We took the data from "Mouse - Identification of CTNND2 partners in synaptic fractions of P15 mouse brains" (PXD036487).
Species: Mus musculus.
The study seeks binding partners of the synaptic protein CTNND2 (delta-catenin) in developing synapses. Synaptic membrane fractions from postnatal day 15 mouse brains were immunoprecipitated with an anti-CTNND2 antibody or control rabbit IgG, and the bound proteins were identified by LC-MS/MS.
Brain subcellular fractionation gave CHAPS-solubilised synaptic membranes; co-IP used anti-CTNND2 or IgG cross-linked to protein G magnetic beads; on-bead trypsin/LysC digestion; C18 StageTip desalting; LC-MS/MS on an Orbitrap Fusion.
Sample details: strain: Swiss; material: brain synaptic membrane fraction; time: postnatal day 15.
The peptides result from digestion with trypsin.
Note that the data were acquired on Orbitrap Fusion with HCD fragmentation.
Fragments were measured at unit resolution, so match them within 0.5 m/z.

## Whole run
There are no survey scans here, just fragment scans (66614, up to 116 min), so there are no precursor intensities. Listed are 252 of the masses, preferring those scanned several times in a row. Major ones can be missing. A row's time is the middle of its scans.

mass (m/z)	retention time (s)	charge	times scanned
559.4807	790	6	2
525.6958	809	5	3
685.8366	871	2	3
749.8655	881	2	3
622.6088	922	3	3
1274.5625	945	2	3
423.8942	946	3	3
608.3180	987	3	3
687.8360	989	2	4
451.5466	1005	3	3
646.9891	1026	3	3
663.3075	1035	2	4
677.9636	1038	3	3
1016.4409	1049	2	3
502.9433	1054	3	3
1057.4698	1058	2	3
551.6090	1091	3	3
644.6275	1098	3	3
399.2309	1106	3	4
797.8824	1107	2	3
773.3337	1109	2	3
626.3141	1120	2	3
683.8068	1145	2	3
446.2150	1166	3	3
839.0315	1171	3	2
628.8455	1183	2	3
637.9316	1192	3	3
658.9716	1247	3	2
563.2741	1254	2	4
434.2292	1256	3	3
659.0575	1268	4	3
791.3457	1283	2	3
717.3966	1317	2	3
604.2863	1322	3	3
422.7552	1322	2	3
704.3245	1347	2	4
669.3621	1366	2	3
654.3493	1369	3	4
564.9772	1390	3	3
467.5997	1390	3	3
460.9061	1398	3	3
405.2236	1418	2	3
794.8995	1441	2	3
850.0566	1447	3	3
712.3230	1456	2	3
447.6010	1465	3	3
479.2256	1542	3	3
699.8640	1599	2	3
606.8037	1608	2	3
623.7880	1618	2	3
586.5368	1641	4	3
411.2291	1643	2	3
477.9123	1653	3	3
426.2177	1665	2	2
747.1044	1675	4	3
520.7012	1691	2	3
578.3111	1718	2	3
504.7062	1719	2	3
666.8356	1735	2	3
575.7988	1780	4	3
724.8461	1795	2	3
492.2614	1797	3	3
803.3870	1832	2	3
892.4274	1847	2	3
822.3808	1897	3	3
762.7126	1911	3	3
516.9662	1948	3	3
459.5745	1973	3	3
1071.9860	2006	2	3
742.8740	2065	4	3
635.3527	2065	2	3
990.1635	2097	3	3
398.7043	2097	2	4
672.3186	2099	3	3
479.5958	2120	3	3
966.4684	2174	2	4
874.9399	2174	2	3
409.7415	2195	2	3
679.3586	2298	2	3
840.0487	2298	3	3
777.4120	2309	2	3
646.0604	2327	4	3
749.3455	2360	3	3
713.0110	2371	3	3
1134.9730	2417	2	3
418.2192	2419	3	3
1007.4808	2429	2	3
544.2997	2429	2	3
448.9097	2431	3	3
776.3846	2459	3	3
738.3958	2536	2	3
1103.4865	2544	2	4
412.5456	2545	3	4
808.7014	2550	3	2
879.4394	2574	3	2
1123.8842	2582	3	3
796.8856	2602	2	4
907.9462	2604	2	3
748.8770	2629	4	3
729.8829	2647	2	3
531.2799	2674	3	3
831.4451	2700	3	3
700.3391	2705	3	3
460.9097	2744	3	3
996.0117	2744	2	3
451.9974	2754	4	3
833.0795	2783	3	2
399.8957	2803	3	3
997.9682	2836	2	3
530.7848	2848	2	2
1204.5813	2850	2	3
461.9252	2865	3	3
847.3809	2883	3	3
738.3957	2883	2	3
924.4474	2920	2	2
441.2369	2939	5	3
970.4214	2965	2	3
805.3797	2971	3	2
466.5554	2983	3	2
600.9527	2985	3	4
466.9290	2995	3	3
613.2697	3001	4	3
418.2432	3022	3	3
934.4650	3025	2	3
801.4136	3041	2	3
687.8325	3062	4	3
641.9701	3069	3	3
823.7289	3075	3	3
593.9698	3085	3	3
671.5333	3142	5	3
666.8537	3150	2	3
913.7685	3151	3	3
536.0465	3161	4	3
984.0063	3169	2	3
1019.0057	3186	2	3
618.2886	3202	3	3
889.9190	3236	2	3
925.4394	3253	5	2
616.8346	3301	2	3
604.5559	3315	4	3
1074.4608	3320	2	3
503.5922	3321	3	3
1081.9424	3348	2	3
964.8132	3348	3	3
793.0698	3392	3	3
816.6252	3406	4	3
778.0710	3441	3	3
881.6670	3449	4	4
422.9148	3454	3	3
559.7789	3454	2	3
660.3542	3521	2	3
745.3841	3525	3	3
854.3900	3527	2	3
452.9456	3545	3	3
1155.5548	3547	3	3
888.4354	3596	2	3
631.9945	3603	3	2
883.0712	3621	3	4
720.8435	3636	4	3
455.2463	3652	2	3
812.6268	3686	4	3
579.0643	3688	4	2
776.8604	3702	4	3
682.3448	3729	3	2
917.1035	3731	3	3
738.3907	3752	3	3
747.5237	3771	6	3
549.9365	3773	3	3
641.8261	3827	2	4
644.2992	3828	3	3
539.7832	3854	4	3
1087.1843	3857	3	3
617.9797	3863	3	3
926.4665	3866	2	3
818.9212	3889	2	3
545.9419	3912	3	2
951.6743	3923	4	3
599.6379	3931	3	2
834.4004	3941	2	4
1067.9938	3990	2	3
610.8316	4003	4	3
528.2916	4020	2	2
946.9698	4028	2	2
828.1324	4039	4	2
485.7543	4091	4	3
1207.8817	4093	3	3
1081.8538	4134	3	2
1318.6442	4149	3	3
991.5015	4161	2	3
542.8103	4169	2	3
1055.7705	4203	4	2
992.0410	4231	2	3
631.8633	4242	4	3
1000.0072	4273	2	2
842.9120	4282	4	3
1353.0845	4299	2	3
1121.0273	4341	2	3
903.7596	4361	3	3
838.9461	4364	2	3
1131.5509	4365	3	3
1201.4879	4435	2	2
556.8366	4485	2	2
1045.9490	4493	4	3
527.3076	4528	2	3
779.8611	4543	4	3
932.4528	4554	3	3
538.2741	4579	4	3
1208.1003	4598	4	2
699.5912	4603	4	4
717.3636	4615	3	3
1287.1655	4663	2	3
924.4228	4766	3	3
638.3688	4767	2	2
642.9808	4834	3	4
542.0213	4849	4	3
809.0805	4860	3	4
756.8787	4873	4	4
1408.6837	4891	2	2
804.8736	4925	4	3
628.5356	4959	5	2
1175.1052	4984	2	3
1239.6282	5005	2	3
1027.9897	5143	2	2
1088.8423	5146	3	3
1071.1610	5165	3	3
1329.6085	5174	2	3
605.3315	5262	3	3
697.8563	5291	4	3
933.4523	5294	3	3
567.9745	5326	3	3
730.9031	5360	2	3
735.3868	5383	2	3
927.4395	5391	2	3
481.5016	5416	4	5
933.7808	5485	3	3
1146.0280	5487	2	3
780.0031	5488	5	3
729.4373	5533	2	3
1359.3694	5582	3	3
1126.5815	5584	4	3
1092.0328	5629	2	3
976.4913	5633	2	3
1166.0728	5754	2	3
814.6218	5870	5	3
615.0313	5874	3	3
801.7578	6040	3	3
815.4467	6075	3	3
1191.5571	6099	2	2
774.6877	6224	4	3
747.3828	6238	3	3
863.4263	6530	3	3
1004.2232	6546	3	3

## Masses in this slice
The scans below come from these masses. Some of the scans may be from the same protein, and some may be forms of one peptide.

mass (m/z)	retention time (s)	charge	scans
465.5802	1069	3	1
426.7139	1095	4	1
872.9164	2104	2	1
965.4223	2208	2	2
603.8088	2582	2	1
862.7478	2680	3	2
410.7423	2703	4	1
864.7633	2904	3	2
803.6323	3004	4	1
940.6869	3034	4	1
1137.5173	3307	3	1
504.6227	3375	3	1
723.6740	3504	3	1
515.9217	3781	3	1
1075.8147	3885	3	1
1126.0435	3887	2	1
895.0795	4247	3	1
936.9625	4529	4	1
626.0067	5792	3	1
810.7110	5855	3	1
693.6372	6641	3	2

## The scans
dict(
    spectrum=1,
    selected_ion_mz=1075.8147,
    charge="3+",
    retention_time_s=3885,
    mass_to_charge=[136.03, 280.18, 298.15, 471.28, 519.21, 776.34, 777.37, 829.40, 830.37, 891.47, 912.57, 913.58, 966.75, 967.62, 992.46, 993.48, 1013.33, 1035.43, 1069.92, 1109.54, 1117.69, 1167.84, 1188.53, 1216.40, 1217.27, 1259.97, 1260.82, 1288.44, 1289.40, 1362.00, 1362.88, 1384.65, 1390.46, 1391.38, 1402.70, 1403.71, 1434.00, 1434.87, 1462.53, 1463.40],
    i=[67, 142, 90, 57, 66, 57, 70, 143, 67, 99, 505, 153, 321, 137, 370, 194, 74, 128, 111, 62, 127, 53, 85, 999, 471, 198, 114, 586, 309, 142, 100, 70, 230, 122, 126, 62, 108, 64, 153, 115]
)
Explained peaks:
519.21,y_7
777.37,y_11
891.47,y_13
1035.43,y_15
912.57,y_25 2+
1117.69,y_29 2+
829.40,b_6
992.46,b_7
1188.53,b_9
1402.70,b_11
1384.65,b_11-H2O
1069.92,prec-H2O 3+
136.03,imm Y
830.37,b_6 isotope
993.48,b_7 isotope
1403.71,b_11 isotope
Top candidate: HFTEQWYPVTLPTGSGGSGGMGSGGGGGSGGGSGGK [0.90]
Source protein: Ras/Rap GTPase-activating protein SynGAP (Syngap1, F6SEU4)

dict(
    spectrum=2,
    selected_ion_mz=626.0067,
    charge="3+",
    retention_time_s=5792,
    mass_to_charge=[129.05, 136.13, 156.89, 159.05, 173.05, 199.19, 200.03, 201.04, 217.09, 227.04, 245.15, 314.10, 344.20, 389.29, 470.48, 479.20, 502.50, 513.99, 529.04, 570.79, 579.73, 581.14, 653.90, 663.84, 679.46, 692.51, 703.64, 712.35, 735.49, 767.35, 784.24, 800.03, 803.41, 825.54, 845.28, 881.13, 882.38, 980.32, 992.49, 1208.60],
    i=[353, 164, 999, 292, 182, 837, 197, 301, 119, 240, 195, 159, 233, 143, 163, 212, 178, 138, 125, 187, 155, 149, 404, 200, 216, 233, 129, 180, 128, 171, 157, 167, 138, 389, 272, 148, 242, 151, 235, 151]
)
Explained peaks:
389.29,y_4
502.50,y_5
845.28,y_8
992.49,y_9
653.90,y_12 2+
703.64,y_13 2+
825.54,y_15 2+
882.38,y_16 2+
227.04,b_2
129.05,y_1-H2O
735.49,b_13-H2O 2+
199.19,a_2
201.04,y_2-NH3 or y_6-NH3 3+
314.10,a_3 or y_3-H2O
Top candidate: IIDEVVSKFLDDLGNAK [0.99]
Source protein: BAG family molecular chaperone regulator 2 (Bag2, Q91YN9)

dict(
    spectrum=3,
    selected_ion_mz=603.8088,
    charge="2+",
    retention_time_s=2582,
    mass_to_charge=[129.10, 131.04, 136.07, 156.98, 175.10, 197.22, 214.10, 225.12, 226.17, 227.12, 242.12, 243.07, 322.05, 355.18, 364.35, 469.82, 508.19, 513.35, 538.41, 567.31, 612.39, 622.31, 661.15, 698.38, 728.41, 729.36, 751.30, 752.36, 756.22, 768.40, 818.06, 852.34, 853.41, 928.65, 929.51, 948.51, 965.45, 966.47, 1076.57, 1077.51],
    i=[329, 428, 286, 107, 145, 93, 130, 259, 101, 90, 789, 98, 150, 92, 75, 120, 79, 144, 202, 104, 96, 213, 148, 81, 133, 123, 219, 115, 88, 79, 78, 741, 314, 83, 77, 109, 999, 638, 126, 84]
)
Explained peaks:
175.10,y_1
322.05,y_2
508.19,y_4
622.31,y_5
751.30,y_6
852.34,y_7
965.45,y_8
242.12,b_2
355.18,b_3
756.22,b_7
156.98,y_1-H2O
948.51,y_8-NH3
538.41,y_9-H2O 2+
225.12,b_2-NH3
567.31,b_5-H2O
214.10,a_2
728.41,a_7
752.36,y_6 isotope
853.41,y_7 isotope
966.47,y_8 isotope
Top candidate: LQITENGEFR [0.99]
Source protein: Ras/Rap GTPase-activating protein SynGAP (Syngap1, F6SEU4) (or a close relative)

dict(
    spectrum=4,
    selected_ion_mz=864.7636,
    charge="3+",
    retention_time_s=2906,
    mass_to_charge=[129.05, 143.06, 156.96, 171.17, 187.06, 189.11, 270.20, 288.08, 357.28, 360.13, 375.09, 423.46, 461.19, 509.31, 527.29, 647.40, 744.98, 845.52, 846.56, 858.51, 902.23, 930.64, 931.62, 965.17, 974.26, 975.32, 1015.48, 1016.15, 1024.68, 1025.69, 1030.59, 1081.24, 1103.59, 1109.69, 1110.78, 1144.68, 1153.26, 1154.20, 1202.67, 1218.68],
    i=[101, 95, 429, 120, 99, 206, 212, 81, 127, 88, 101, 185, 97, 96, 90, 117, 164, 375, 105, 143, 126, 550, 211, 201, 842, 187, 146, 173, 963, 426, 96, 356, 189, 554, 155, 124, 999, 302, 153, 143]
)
Explained peaks:
360.13,y_3
461.19,y_4
647.40,y_6
845.52,y_8
423.46,y_8 2+
1103.59,y_10
1218.68,y_11
744.98,y_14 2+
858.51,y_17 2+
902.23,y_18 2+
930.64,y_19 2+
974.26,y_20 2+
1024.68,y_21 2+
1081.24,y_22 2+
1109.69,y_23 2+
1153.26,y_24 2+
1202.67,y_25 2+
189.11,b_2
288.08,b_3
129.05,y_1-H2O
1015.48,y_21-H2O 2+
171.17,b_2-H2O
270.20,b_3-H2O
357.28,b_4-H2O
527.29,b_6-H2O
375.09,b_4 or y_7 2+
846.56,y_8 isotope
Top candidate: STVSGLTSGSGGLGNVDEEPTSVTGRK [0.99]
Source protein: Bridge-like lipid transfer protein family member 1 (Bltp1, A2AAE1)

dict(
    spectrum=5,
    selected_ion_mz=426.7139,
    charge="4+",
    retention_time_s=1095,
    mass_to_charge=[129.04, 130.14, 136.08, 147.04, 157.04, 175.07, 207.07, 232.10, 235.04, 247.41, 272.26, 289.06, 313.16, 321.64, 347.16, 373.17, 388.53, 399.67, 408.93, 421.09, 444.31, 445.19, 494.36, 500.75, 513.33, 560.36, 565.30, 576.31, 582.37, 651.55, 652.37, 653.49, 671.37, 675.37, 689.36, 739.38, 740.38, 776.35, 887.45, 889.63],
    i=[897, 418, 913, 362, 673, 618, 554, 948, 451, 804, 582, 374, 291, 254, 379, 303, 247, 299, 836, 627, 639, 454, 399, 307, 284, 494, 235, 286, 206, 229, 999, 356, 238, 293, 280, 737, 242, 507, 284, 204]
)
Explained peaks:
175.07,y_1
388.53,y_4
408.93,y_8 2+
887.45,y_9
444.31,y_9 2+
500.75,y_15 3+
157.04,y_1-H2O
Top candidate: GFHSGEDSALITTAAAR [0.85]; or something unlisted [0.15]
Source protein: Dystonin (Dst, Q91ZU6)

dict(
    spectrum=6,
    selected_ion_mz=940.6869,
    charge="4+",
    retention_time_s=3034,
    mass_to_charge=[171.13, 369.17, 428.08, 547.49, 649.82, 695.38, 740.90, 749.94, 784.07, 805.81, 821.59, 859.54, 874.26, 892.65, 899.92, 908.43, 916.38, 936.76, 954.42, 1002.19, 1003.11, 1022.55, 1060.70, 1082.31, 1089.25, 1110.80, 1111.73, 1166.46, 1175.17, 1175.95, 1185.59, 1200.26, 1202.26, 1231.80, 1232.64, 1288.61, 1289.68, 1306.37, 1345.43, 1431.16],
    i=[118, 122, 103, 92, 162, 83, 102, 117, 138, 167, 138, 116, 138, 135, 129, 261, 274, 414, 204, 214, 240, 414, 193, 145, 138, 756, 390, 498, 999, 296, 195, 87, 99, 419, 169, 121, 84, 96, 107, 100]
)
Explained peaks:
695.38,y_5
547.49,y_9 2+
874.26,y_15 2+
1110.80,y_20 2+
740.90,y_20 3+
1175.17,y_21 2+
784.07,y_21 3+
1231.80,y_22 2+
1288.61,y_23 2+
1345.43,y_24 2+
916.38,y_25 3+
1431.16,y_26 2+
954.42,y_26 3+
171.13,b_2
428.08,b_5
1185.59,b_12
649.82,b_13 2+
1022.55,b_30 3+
821.59,y_22 3+ or b_16 2+
Top candidate: LGAGEEDEVNGNLLETDAEGHSEATKGNLNQQYEK [0.90]
Source protein: Dystonin (Dst, Q91ZU6)

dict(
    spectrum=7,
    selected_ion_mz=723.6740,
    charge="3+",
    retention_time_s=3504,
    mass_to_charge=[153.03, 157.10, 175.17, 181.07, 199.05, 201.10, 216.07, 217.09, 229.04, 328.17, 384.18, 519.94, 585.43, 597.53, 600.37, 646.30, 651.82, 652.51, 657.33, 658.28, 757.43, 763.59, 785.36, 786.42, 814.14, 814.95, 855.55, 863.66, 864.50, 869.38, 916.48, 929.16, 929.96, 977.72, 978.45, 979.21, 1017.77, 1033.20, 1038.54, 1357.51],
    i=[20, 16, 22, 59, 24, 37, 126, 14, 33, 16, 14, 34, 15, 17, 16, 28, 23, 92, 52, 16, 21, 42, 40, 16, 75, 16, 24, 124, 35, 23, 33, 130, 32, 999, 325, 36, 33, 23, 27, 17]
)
Explained peaks:
175.17,y_1
600.37,y_4
657.33,y_5
916.48,y_7
1357.51,y_12
814.14,y_14 2+
863.66,y_15 2+
929.16,y_16 2+
977.72,y_17 2+
216.07,b_2
869.38,b_8
157.10,y_1-H2O
199.05,b_2-NH3
658.28,y_5 isotope
Top candidate: SQPMVLRGPSAEMQGYMMR [0.99]
Source protein: Ras/Rap GTPase-activating protein SynGAP (Syngap1, F6SEU4)

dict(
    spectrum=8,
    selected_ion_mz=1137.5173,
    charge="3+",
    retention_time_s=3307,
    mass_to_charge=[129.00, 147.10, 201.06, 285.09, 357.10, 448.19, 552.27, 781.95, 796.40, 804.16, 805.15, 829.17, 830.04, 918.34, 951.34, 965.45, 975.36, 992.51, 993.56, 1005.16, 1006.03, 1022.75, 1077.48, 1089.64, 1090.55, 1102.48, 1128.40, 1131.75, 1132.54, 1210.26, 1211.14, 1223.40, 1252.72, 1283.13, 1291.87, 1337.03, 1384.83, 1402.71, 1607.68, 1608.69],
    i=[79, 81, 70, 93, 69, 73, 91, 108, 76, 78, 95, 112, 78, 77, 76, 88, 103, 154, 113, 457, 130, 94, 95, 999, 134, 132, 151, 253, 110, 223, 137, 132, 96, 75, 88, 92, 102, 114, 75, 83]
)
Relative to scan 1, this peptide measures about 185.11 Da heavier. Shared peaks include scan 1's b_7 and b_11. Shifted by that mass, divided by the ion's charge: scan 1's y_25 2+ to 1005.16 (y_27 2+ here), y_29 2+ to 1210.26 (y_31 2+ here).
Explained peaks:
147.10,y_1
805.15,y_22 2+
1005.16,y_27 2+
1210.26,y_31 2+
1291.87,y_32 2+
1384.83,y_33 2+
285.09,b_2
992.51,b_7
1089.64,b_8
1402.71,b_11
129.00,y_1-H2O
796.40,y_22-H2O 2+
975.36,b_7-NH3
829.17,b_6 or b_14 2+
1131.75,prec-H2O 3+
993.56,b_7 isotope
1090.55,b_8 isotope
Top candidate: HFTEQWYPVTLPTGSGGSGGMGSGGGGGSGGGSGGKGK [0.60]; or something unlisted [0.40]
Source protein: Ras/Rap GTPase-activating protein SynGAP (Syngap1, F6SEU4), if the peptide is right

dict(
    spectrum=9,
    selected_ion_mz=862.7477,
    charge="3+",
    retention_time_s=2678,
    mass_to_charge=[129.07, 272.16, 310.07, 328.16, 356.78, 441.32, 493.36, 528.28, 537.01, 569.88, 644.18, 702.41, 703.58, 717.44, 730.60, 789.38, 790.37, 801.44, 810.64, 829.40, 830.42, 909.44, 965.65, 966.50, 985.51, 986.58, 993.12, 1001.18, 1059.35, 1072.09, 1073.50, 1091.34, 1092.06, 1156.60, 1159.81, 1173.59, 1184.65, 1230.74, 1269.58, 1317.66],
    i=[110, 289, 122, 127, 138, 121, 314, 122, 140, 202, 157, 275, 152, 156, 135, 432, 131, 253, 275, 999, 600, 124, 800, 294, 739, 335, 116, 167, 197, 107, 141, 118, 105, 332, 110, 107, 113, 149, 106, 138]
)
Explained peaks:
702.41,y_6
789.38,y_7
985.51,y_9
493.36,y_9 2+
537.01,y_10 2+
1173.59,y_11
1230.74,y_12
1317.66,y_13
1072.09,y_21 2+
272.16,b_2
829.40,b_8
1156.60,b_11
1269.58,b_12
909.44,b_9-NH3
129.07,a_1 or y_1-H2O
801.44,b_16 2+ or a_8
703.58,y_6 isotope
790.37,y_7 isotope
830.42,b_8 isotope
986.58,y_9 isotope
Top candidate: RDDGQASVPTEISGTSPVSPNTQDK [0.99]
Source protein: Bridge-like lipid transfer protein family member 1 (Bltp1, A2AAE1)

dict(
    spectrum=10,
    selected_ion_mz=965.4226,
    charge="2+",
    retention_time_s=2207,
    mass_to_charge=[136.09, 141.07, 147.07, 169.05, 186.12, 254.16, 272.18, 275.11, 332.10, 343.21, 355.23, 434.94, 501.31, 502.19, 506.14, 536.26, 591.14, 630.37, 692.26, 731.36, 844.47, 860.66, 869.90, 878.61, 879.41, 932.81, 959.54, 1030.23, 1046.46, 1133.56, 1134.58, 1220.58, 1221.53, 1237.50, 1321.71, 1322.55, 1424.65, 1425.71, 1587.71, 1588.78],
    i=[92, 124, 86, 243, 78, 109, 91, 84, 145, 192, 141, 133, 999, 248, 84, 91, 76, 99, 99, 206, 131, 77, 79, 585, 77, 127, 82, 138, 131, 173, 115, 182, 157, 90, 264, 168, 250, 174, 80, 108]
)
Explained peaks:
275.11,y_2
501.31,y_4
630.37,y_5
731.36,y_6
844.47,y_7
959.54,y_8
1046.46,y_9
1133.56,y_10
1220.58,y_11
1321.71,y_12
1424.65,y_13
1587.71,y_14
878.61,y_16 2+
272.18,b_3
343.21,b_4
506.14,b_5
254.16,b_3-H2O
591.14,b_6-H2O
692.26,b_7-H2O
147.07,a_2 or y_1
136.09,imm Y
502.19,y_4 isotope
1134.58,y_10 isotope
1221.53,y_11 isotope
1322.55,y_12 isotope
1425.71,y_13 isotope
Top candidate: SSPAYCTSSSDITEPEQK [0.99]
Source protein: Ras/Rap GTPase-activating protein SynGAP (Syngap1, F6SEU4)

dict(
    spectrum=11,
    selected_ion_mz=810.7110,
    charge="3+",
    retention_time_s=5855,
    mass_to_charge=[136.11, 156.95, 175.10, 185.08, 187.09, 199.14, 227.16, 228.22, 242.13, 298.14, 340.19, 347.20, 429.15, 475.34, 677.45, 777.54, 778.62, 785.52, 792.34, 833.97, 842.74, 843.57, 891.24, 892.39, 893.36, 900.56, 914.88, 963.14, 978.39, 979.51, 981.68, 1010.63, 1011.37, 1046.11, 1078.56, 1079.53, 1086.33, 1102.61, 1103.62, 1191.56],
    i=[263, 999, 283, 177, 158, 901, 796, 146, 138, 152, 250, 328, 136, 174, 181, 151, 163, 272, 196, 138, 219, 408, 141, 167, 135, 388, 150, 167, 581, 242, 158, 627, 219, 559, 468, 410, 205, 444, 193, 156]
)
Explained peaks:
175.10,y_1
347.20,y_3
475.34,y_4
677.45,y_6
792.34,y_7
978.39,y_8
785.52,y_13 2+
842.74,y_14 2+
900.56,y_15 2+
1010.63,y_17 2+
1046.11,y_18 2+
1102.61,y_19 2+
227.16,b_2
340.19,b_3
833.97,y_14-H2O 2+
199.14,a_2
136.11,imm Y
979.51,y_8 isotope
Top candidate: LLLAGYDDFNCNIWDAMKGDR [0.99]
Source protein: Guanine nucleotide-binding protein G(I)/G(S)/G(T) subunit beta-2 (Gnb2, P62880)

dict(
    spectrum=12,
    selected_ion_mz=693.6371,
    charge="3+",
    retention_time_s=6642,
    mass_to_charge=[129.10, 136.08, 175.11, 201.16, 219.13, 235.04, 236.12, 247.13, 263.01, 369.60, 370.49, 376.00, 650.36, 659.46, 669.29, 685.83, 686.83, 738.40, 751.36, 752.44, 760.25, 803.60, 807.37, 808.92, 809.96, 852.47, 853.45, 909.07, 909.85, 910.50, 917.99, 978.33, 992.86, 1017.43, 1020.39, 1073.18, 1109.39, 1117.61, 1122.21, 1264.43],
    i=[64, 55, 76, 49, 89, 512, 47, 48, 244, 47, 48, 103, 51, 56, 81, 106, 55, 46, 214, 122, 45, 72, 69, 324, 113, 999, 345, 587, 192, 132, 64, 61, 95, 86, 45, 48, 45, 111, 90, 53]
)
Explained peaks:
175.11,y_1
738.40,y_5
369.60,y_5 2+
650.36,y_10 2+
685.83,y_11 2+
751.36,y_12 2+
808.92,y_13 2+
852.47,y_14 2+
909.07,y_15 2+
263.01,b_2
376.00,b_3
1109.39,b_10-H2O
235.04,a_2
Top candidate: DFLSDMAMSEVDRFMER [0.99]
Source protein: Ras/Rap GTPase-activating protein SynGAP (Syngap1, F6SEU4)

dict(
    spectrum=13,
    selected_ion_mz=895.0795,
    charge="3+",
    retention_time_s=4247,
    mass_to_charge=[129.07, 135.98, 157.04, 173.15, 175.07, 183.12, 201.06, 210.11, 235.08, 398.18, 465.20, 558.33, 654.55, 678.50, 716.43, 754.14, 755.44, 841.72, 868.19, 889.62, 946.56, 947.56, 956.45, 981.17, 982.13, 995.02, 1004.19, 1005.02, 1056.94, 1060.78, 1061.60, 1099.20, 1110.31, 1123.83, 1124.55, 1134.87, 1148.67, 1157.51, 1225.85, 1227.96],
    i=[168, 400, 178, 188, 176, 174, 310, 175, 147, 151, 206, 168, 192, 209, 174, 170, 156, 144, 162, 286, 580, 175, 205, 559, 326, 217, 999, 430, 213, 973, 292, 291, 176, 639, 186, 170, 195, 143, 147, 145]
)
Explained peaks:
175.07,y_1
716.43,y_6
678.50,y_11 2+
889.62,y_15 2+
946.56,y_16 2+
1004.19,y_17 2+
1060.78,y_18 2+
1110.31,y_19 2+
235.08,b_2
465.20,b_4
157.04,y_1-H2O
995.02,y_17-H2O 2+
135.98,imm Y
Top candidate: FSDDVIDNGSYDIEIRQPPMSER [0.90]
Source protein: Prickle-like protein 1 (Prickle1, Q3U5C7)

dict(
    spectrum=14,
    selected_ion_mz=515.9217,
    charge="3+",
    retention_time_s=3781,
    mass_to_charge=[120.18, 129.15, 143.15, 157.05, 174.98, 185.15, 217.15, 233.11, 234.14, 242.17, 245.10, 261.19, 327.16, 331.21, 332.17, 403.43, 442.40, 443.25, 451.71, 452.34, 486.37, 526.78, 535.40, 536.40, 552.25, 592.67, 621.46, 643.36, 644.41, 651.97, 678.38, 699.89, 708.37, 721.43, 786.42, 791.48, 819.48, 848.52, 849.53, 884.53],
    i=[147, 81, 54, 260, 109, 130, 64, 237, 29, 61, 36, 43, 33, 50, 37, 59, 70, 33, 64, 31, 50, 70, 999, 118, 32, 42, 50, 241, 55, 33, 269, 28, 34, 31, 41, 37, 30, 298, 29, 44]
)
Explained peaks:
174.98,y_1
331.21,y_2
535.40,y_8 2+
592.67,y_9 2+
643.36,y_10 2+
699.89,y_11 2+
261.19,b_2
157.05,y_1-H2O
721.43,y_5-NH3
233.11,a_2
120.18,imm F
Top candidate: FITDPAYFMERR [0.99]
Source protein: Huntingtin-associated protein 1 (Hap1, O35668)

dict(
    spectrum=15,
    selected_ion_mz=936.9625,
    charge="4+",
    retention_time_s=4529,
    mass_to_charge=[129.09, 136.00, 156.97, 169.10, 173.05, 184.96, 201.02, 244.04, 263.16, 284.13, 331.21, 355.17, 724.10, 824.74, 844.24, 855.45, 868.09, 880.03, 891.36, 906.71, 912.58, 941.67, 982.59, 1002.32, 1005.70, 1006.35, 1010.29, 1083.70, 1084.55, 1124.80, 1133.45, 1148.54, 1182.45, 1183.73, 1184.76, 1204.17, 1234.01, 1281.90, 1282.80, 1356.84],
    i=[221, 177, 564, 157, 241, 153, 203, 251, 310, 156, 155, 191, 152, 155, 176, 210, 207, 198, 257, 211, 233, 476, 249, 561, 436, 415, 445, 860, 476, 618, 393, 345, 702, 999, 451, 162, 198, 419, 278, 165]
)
Explained peaks:
244.04,y_2
331.21,y_3
724.10,y_13 2+
824.74,y_15 2+
941.67,y_17 2+
1006.35,y_18 2+
1133.45,y_21 2+
1183.73,y_22 2+
1281.90,y_24 2+
855.45,y_24 3+
1148.54,y_32 3+
201.02,b_2
868.09,b_17 2+
1005.70,b_19 2+
129.09,y_1-H2O
284.13,b_3-H2O
355.17,b_4-H2O
173.05,a_2
1083.70,b_21-H2O 2+ or y_20 2+
1182.45,b_11 or y_33 3+
1234.01,y_23 2+ or b_24-H2O 2+
136.00,imm Y
Top candidate: SLTAAFYGDKQPVTVGVQFSSDVSRSDEN[Deamidated]VLDSPK [0.55]; or SLTAAFYGDKQPVTVGVQFSSDVSRSDENVLDSPK isolated at M+1 [0.10]; or SLTAAFYGDKQPVTVGVQ[Deamidated]FSSDVSRSDENVLDSPK [0.10]; or something unlisted [0.25]
Source protein: Bridge-like lipid transfer protein family member 1 (Bltp1, A2AAE1), if the peptide is right

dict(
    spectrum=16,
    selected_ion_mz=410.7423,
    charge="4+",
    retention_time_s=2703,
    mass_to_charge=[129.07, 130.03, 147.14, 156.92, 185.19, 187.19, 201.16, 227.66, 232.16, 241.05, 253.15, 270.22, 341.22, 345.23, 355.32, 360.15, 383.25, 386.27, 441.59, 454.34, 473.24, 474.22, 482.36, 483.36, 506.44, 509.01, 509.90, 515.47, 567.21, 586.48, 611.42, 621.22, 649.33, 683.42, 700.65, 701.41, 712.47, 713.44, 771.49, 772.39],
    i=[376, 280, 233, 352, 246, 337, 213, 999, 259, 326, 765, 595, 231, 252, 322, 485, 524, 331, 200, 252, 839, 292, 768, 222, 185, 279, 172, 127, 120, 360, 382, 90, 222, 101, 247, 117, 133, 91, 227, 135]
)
Explained peaks:
147.14,y_1
360.15,y_3
473.24,y_4
586.48,y_5
700.65,y_6
771.49,y_7
386.27,y_7 2+
515.47,y_9 2+
270.22,b_2
383.25,b_3
482.36,b_4
611.42,b_5
129.07,y_1-H2O
683.42,y_6-NH3
506.44,y_9-H2O 2+
355.32,a_3
454.34,a_4
712.47,a_6
474.22,y_4 isotope
483.36,b_4 isotope
772.39,y_7 isotope
Top candidate: LRLVEEEANILGRK [0.99]
Source protein: Microtubule cross-linking factor 3 (Mtcl3, Q6NZL0)

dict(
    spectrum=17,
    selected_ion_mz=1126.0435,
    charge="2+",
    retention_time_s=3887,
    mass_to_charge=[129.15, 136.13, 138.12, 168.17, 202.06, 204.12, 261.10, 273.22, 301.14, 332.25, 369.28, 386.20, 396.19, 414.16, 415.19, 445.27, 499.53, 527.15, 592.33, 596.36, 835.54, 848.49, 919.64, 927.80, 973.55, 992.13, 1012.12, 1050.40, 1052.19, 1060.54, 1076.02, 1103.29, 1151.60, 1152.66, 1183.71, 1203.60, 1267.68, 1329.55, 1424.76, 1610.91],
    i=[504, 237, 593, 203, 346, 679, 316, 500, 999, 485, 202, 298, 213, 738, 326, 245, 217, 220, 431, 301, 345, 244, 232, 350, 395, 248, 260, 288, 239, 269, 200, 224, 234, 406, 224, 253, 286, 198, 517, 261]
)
Explained peaks:
261.10,y_2
332.25,y_3
445.27,y_4
592.33,y_5
835.54,y_7
1050.40,y_9
1151.60,y_10
1424.76,y_13
1610.91,y_15
919.64,y_17 2+
202.06,b_3
301.14,b_4
414.16,b_5
527.15,b_6
129.15,y_1-H2O
396.19,b_5-H2O
1183.71,b_13-H2O
273.22,a_4
386.20,a_5
Top candidate: SGGVILNGEGTDTNTQDFLANK [0.99]
Source protein: Dystonin (Dst, Q91ZU6)

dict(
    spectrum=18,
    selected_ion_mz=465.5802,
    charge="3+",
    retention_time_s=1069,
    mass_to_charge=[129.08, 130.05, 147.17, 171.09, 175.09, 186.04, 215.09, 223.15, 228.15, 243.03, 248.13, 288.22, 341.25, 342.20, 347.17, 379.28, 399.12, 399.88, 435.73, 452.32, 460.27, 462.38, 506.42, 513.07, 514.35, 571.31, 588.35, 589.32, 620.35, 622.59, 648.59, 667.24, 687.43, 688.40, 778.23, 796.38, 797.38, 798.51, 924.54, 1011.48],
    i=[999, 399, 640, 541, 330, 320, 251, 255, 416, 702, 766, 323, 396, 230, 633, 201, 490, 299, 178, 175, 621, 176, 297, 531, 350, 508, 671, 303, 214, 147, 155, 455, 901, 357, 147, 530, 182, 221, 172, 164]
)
Explained peaks:
175.09,y_1
288.22,y_2
667.24,y_5
796.38,y_6
924.54,y_7
1011.48,y_8
506.42,y_8 2+
648.59,y_11 2+
171.09,a_2
797.38,y_6 isotope
Top candidate: VVANSKESYELR [0.90]; or KQNINSLTM[Oxidation]TTK [0.05]
More than one sequence is compatible with the scan.

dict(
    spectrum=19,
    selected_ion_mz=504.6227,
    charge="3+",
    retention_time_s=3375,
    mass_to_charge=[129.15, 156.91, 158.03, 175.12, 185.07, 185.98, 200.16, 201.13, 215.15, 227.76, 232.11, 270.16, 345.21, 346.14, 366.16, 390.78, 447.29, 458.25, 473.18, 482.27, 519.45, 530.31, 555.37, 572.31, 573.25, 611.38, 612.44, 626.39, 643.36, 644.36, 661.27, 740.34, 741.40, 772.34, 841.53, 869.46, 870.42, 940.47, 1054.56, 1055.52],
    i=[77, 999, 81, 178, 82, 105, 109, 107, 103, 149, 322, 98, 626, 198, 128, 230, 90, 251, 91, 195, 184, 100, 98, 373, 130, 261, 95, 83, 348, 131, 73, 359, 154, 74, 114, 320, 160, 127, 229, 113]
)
Compared with scan 16, the neutral mass is about 128.09 Da lighter. The peaks in common include scan 16's b_2, b_4 and b_5. Shifted by that mass: scan 16's y_3 to 232.11 (y_2 here), y_4 to 345.21 (y_3 here), y_5 to 458.25 (y_4 here), y_6 to 572.31 (y_5 here), y_7 to 643.36 (y_6 here).
Explained peaks:
175.12,y_1
232.11,y_2
345.21,y_3
458.25,y_4
572.31,y_5
643.36,y_6
772.34,y_7
270.16,b_2
482.27,b_4
611.38,b_5
740.34,b_6
869.46,b_7
940.47,b_8
1054.56,b_9
215.15,y_2-NH3
555.37,y_5-NH3
626.39,y_6-NH3
366.16,b_3-NH3
661.27,b_12-NH3 2+
573.25,y_5 isotope
612.44,b_5 isotope
644.36,y_6 isotope
741.40,b_6 isotope
870.42,b_7 isotope
1055.52,b_9 isotope
Top candidate: LRLVEEEANILGR [0.99]
Source protein: Microtubule cross-linking factor 3 (Mtcl3, Q6NZL0)

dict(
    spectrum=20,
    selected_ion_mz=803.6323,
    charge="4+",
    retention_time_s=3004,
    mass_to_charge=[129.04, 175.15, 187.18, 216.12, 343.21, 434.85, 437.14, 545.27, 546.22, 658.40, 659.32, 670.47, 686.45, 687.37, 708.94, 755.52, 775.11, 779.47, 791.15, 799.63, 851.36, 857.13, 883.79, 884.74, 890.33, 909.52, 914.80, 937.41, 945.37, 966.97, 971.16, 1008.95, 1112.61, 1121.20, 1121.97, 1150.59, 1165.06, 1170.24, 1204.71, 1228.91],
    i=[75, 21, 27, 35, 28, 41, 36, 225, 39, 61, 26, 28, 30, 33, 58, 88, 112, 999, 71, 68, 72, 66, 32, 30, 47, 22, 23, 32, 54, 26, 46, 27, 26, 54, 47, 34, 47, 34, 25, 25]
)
Explained peaks: no assignments
Top candidate: no confident match

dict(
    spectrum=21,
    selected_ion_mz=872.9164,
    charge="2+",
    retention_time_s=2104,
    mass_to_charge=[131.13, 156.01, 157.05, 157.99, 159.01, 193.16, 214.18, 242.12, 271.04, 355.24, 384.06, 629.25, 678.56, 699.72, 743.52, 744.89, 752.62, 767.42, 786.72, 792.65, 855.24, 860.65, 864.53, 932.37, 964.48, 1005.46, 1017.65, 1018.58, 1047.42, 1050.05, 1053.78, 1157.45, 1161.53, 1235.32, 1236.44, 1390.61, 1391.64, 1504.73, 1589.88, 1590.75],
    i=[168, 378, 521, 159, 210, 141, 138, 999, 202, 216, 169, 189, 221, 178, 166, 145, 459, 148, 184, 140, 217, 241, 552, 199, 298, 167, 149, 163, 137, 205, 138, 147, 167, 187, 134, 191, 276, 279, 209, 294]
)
Compared with scan 3, this peptide measures about 538.22 Da heavier. Shared peaks include scan 3's b_2 and b_3. Shifted by that mass: scan 3's y_2 to 860.65 (y_7 here), y_7 to 1390.61 (y_12 here).
Explained peaks:
156.01,y_1
271.04,y_2
860.65,y_7
1390.61,y_12
752.62,y_13 2+
242.12,b_2
355.24,b_3
1589.88,b_14
743.52,y_13-H2O 2+
214.18,a_2
Top candidate: LQITENGEFRNTADH [0.90]
Source protein: Ras/Rap GTPase-activating protein SynGAP (Syngap1, F6SEU4)

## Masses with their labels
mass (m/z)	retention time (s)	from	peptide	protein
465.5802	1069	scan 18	VVANSKESYELR	-
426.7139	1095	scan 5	GFHSGEDSALITTAAAR	Dst
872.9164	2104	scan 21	LQITENGEFRNTADH	Syngap1
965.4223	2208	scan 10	SSPAYCTSSSDITEPEQK	Syngap1
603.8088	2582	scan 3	LQITENGEFR	Syngap1 (or a close relative)
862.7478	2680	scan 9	RDDGQASVPTEISGTSPVSPNTQDK	Bltp1
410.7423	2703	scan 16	LRLVEEEANILGRK	Mtcl3
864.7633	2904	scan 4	STVSGLTSGSGGLGNVDEEPTSVTGRK	Bltp1
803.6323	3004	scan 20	no label	-
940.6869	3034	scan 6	LGAGEEDEVNGNLLETDAEGHSEATKGNLNQQYEK	Dst
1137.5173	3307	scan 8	HFTEQWYPVTLPTGSGGSGGMGSGGGGGSGGGSGGKGK (uncertain)	Syngap1, if the peptide is right
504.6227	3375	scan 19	LRLVEEEANILGR	Mtcl3
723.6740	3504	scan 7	SQPMVLRGPSAEMQGYMMR	Syngap1
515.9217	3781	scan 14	FITDPAYFMERR	Hap1
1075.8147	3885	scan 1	HFTEQWYPVTLPTGSGGSGGMGSGGGGGSGGGSGGK	Syngap1
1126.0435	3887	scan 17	SGGVILNGEGTDTNTQDFLANK	Dst
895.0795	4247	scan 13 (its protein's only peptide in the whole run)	FSDDVIDNGSYDIEIRQPPMSER	Prickle1 (rests on one peptide)
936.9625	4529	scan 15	SLTAAFYGDKQPVTVGVQFSSDVSRSDEN[Deamidated]VLDSPK (uncertain)	Bltp1, if the peptide is right
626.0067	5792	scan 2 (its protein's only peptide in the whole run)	IIDEVVSKFLDDLGNAK	Bag2 (rests on one peptide)
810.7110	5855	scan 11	LLLAGYDDFNCNIWDAMKGDR	Gnb2
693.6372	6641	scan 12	DFLSDMAMSEVDRFMER	Syngap1

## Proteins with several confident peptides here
- Scans 1, 3, 7, 10, 12 and 21: 6 peptides of Ras/Rap GTPase-activating protein SynGAP (Syngap1, F6SEU4). These scans cover residues 357-392, 463-479, 743-761, 816-833 and 1326-1340 of its 1340 residues. 1 of the peptides could also come from a close relative. Scan 8 may belong here too.
- Scans 4 and 9: 2 peptides of Bridge-like lipid transfer protein family member 1 (Bltp1, A2AAE1). These scans cover residues 1272-1296 and 4172-4198 of its 5005 residues. Scan 15 may belong here too.
- Scans 5, 6 and 17: 3 peptides of Dystonin (Dst, Q91ZU6). These scans cover residues 3744-3778, 4388-4409 and 7284-7300 of its 7393 residues.
- Scans 16 and 19: 2 peptides of Microtubule cross-linking factor 3 (Mtcl3, Q6NZL0). These scans cover residues 589-602 of its 945 residues.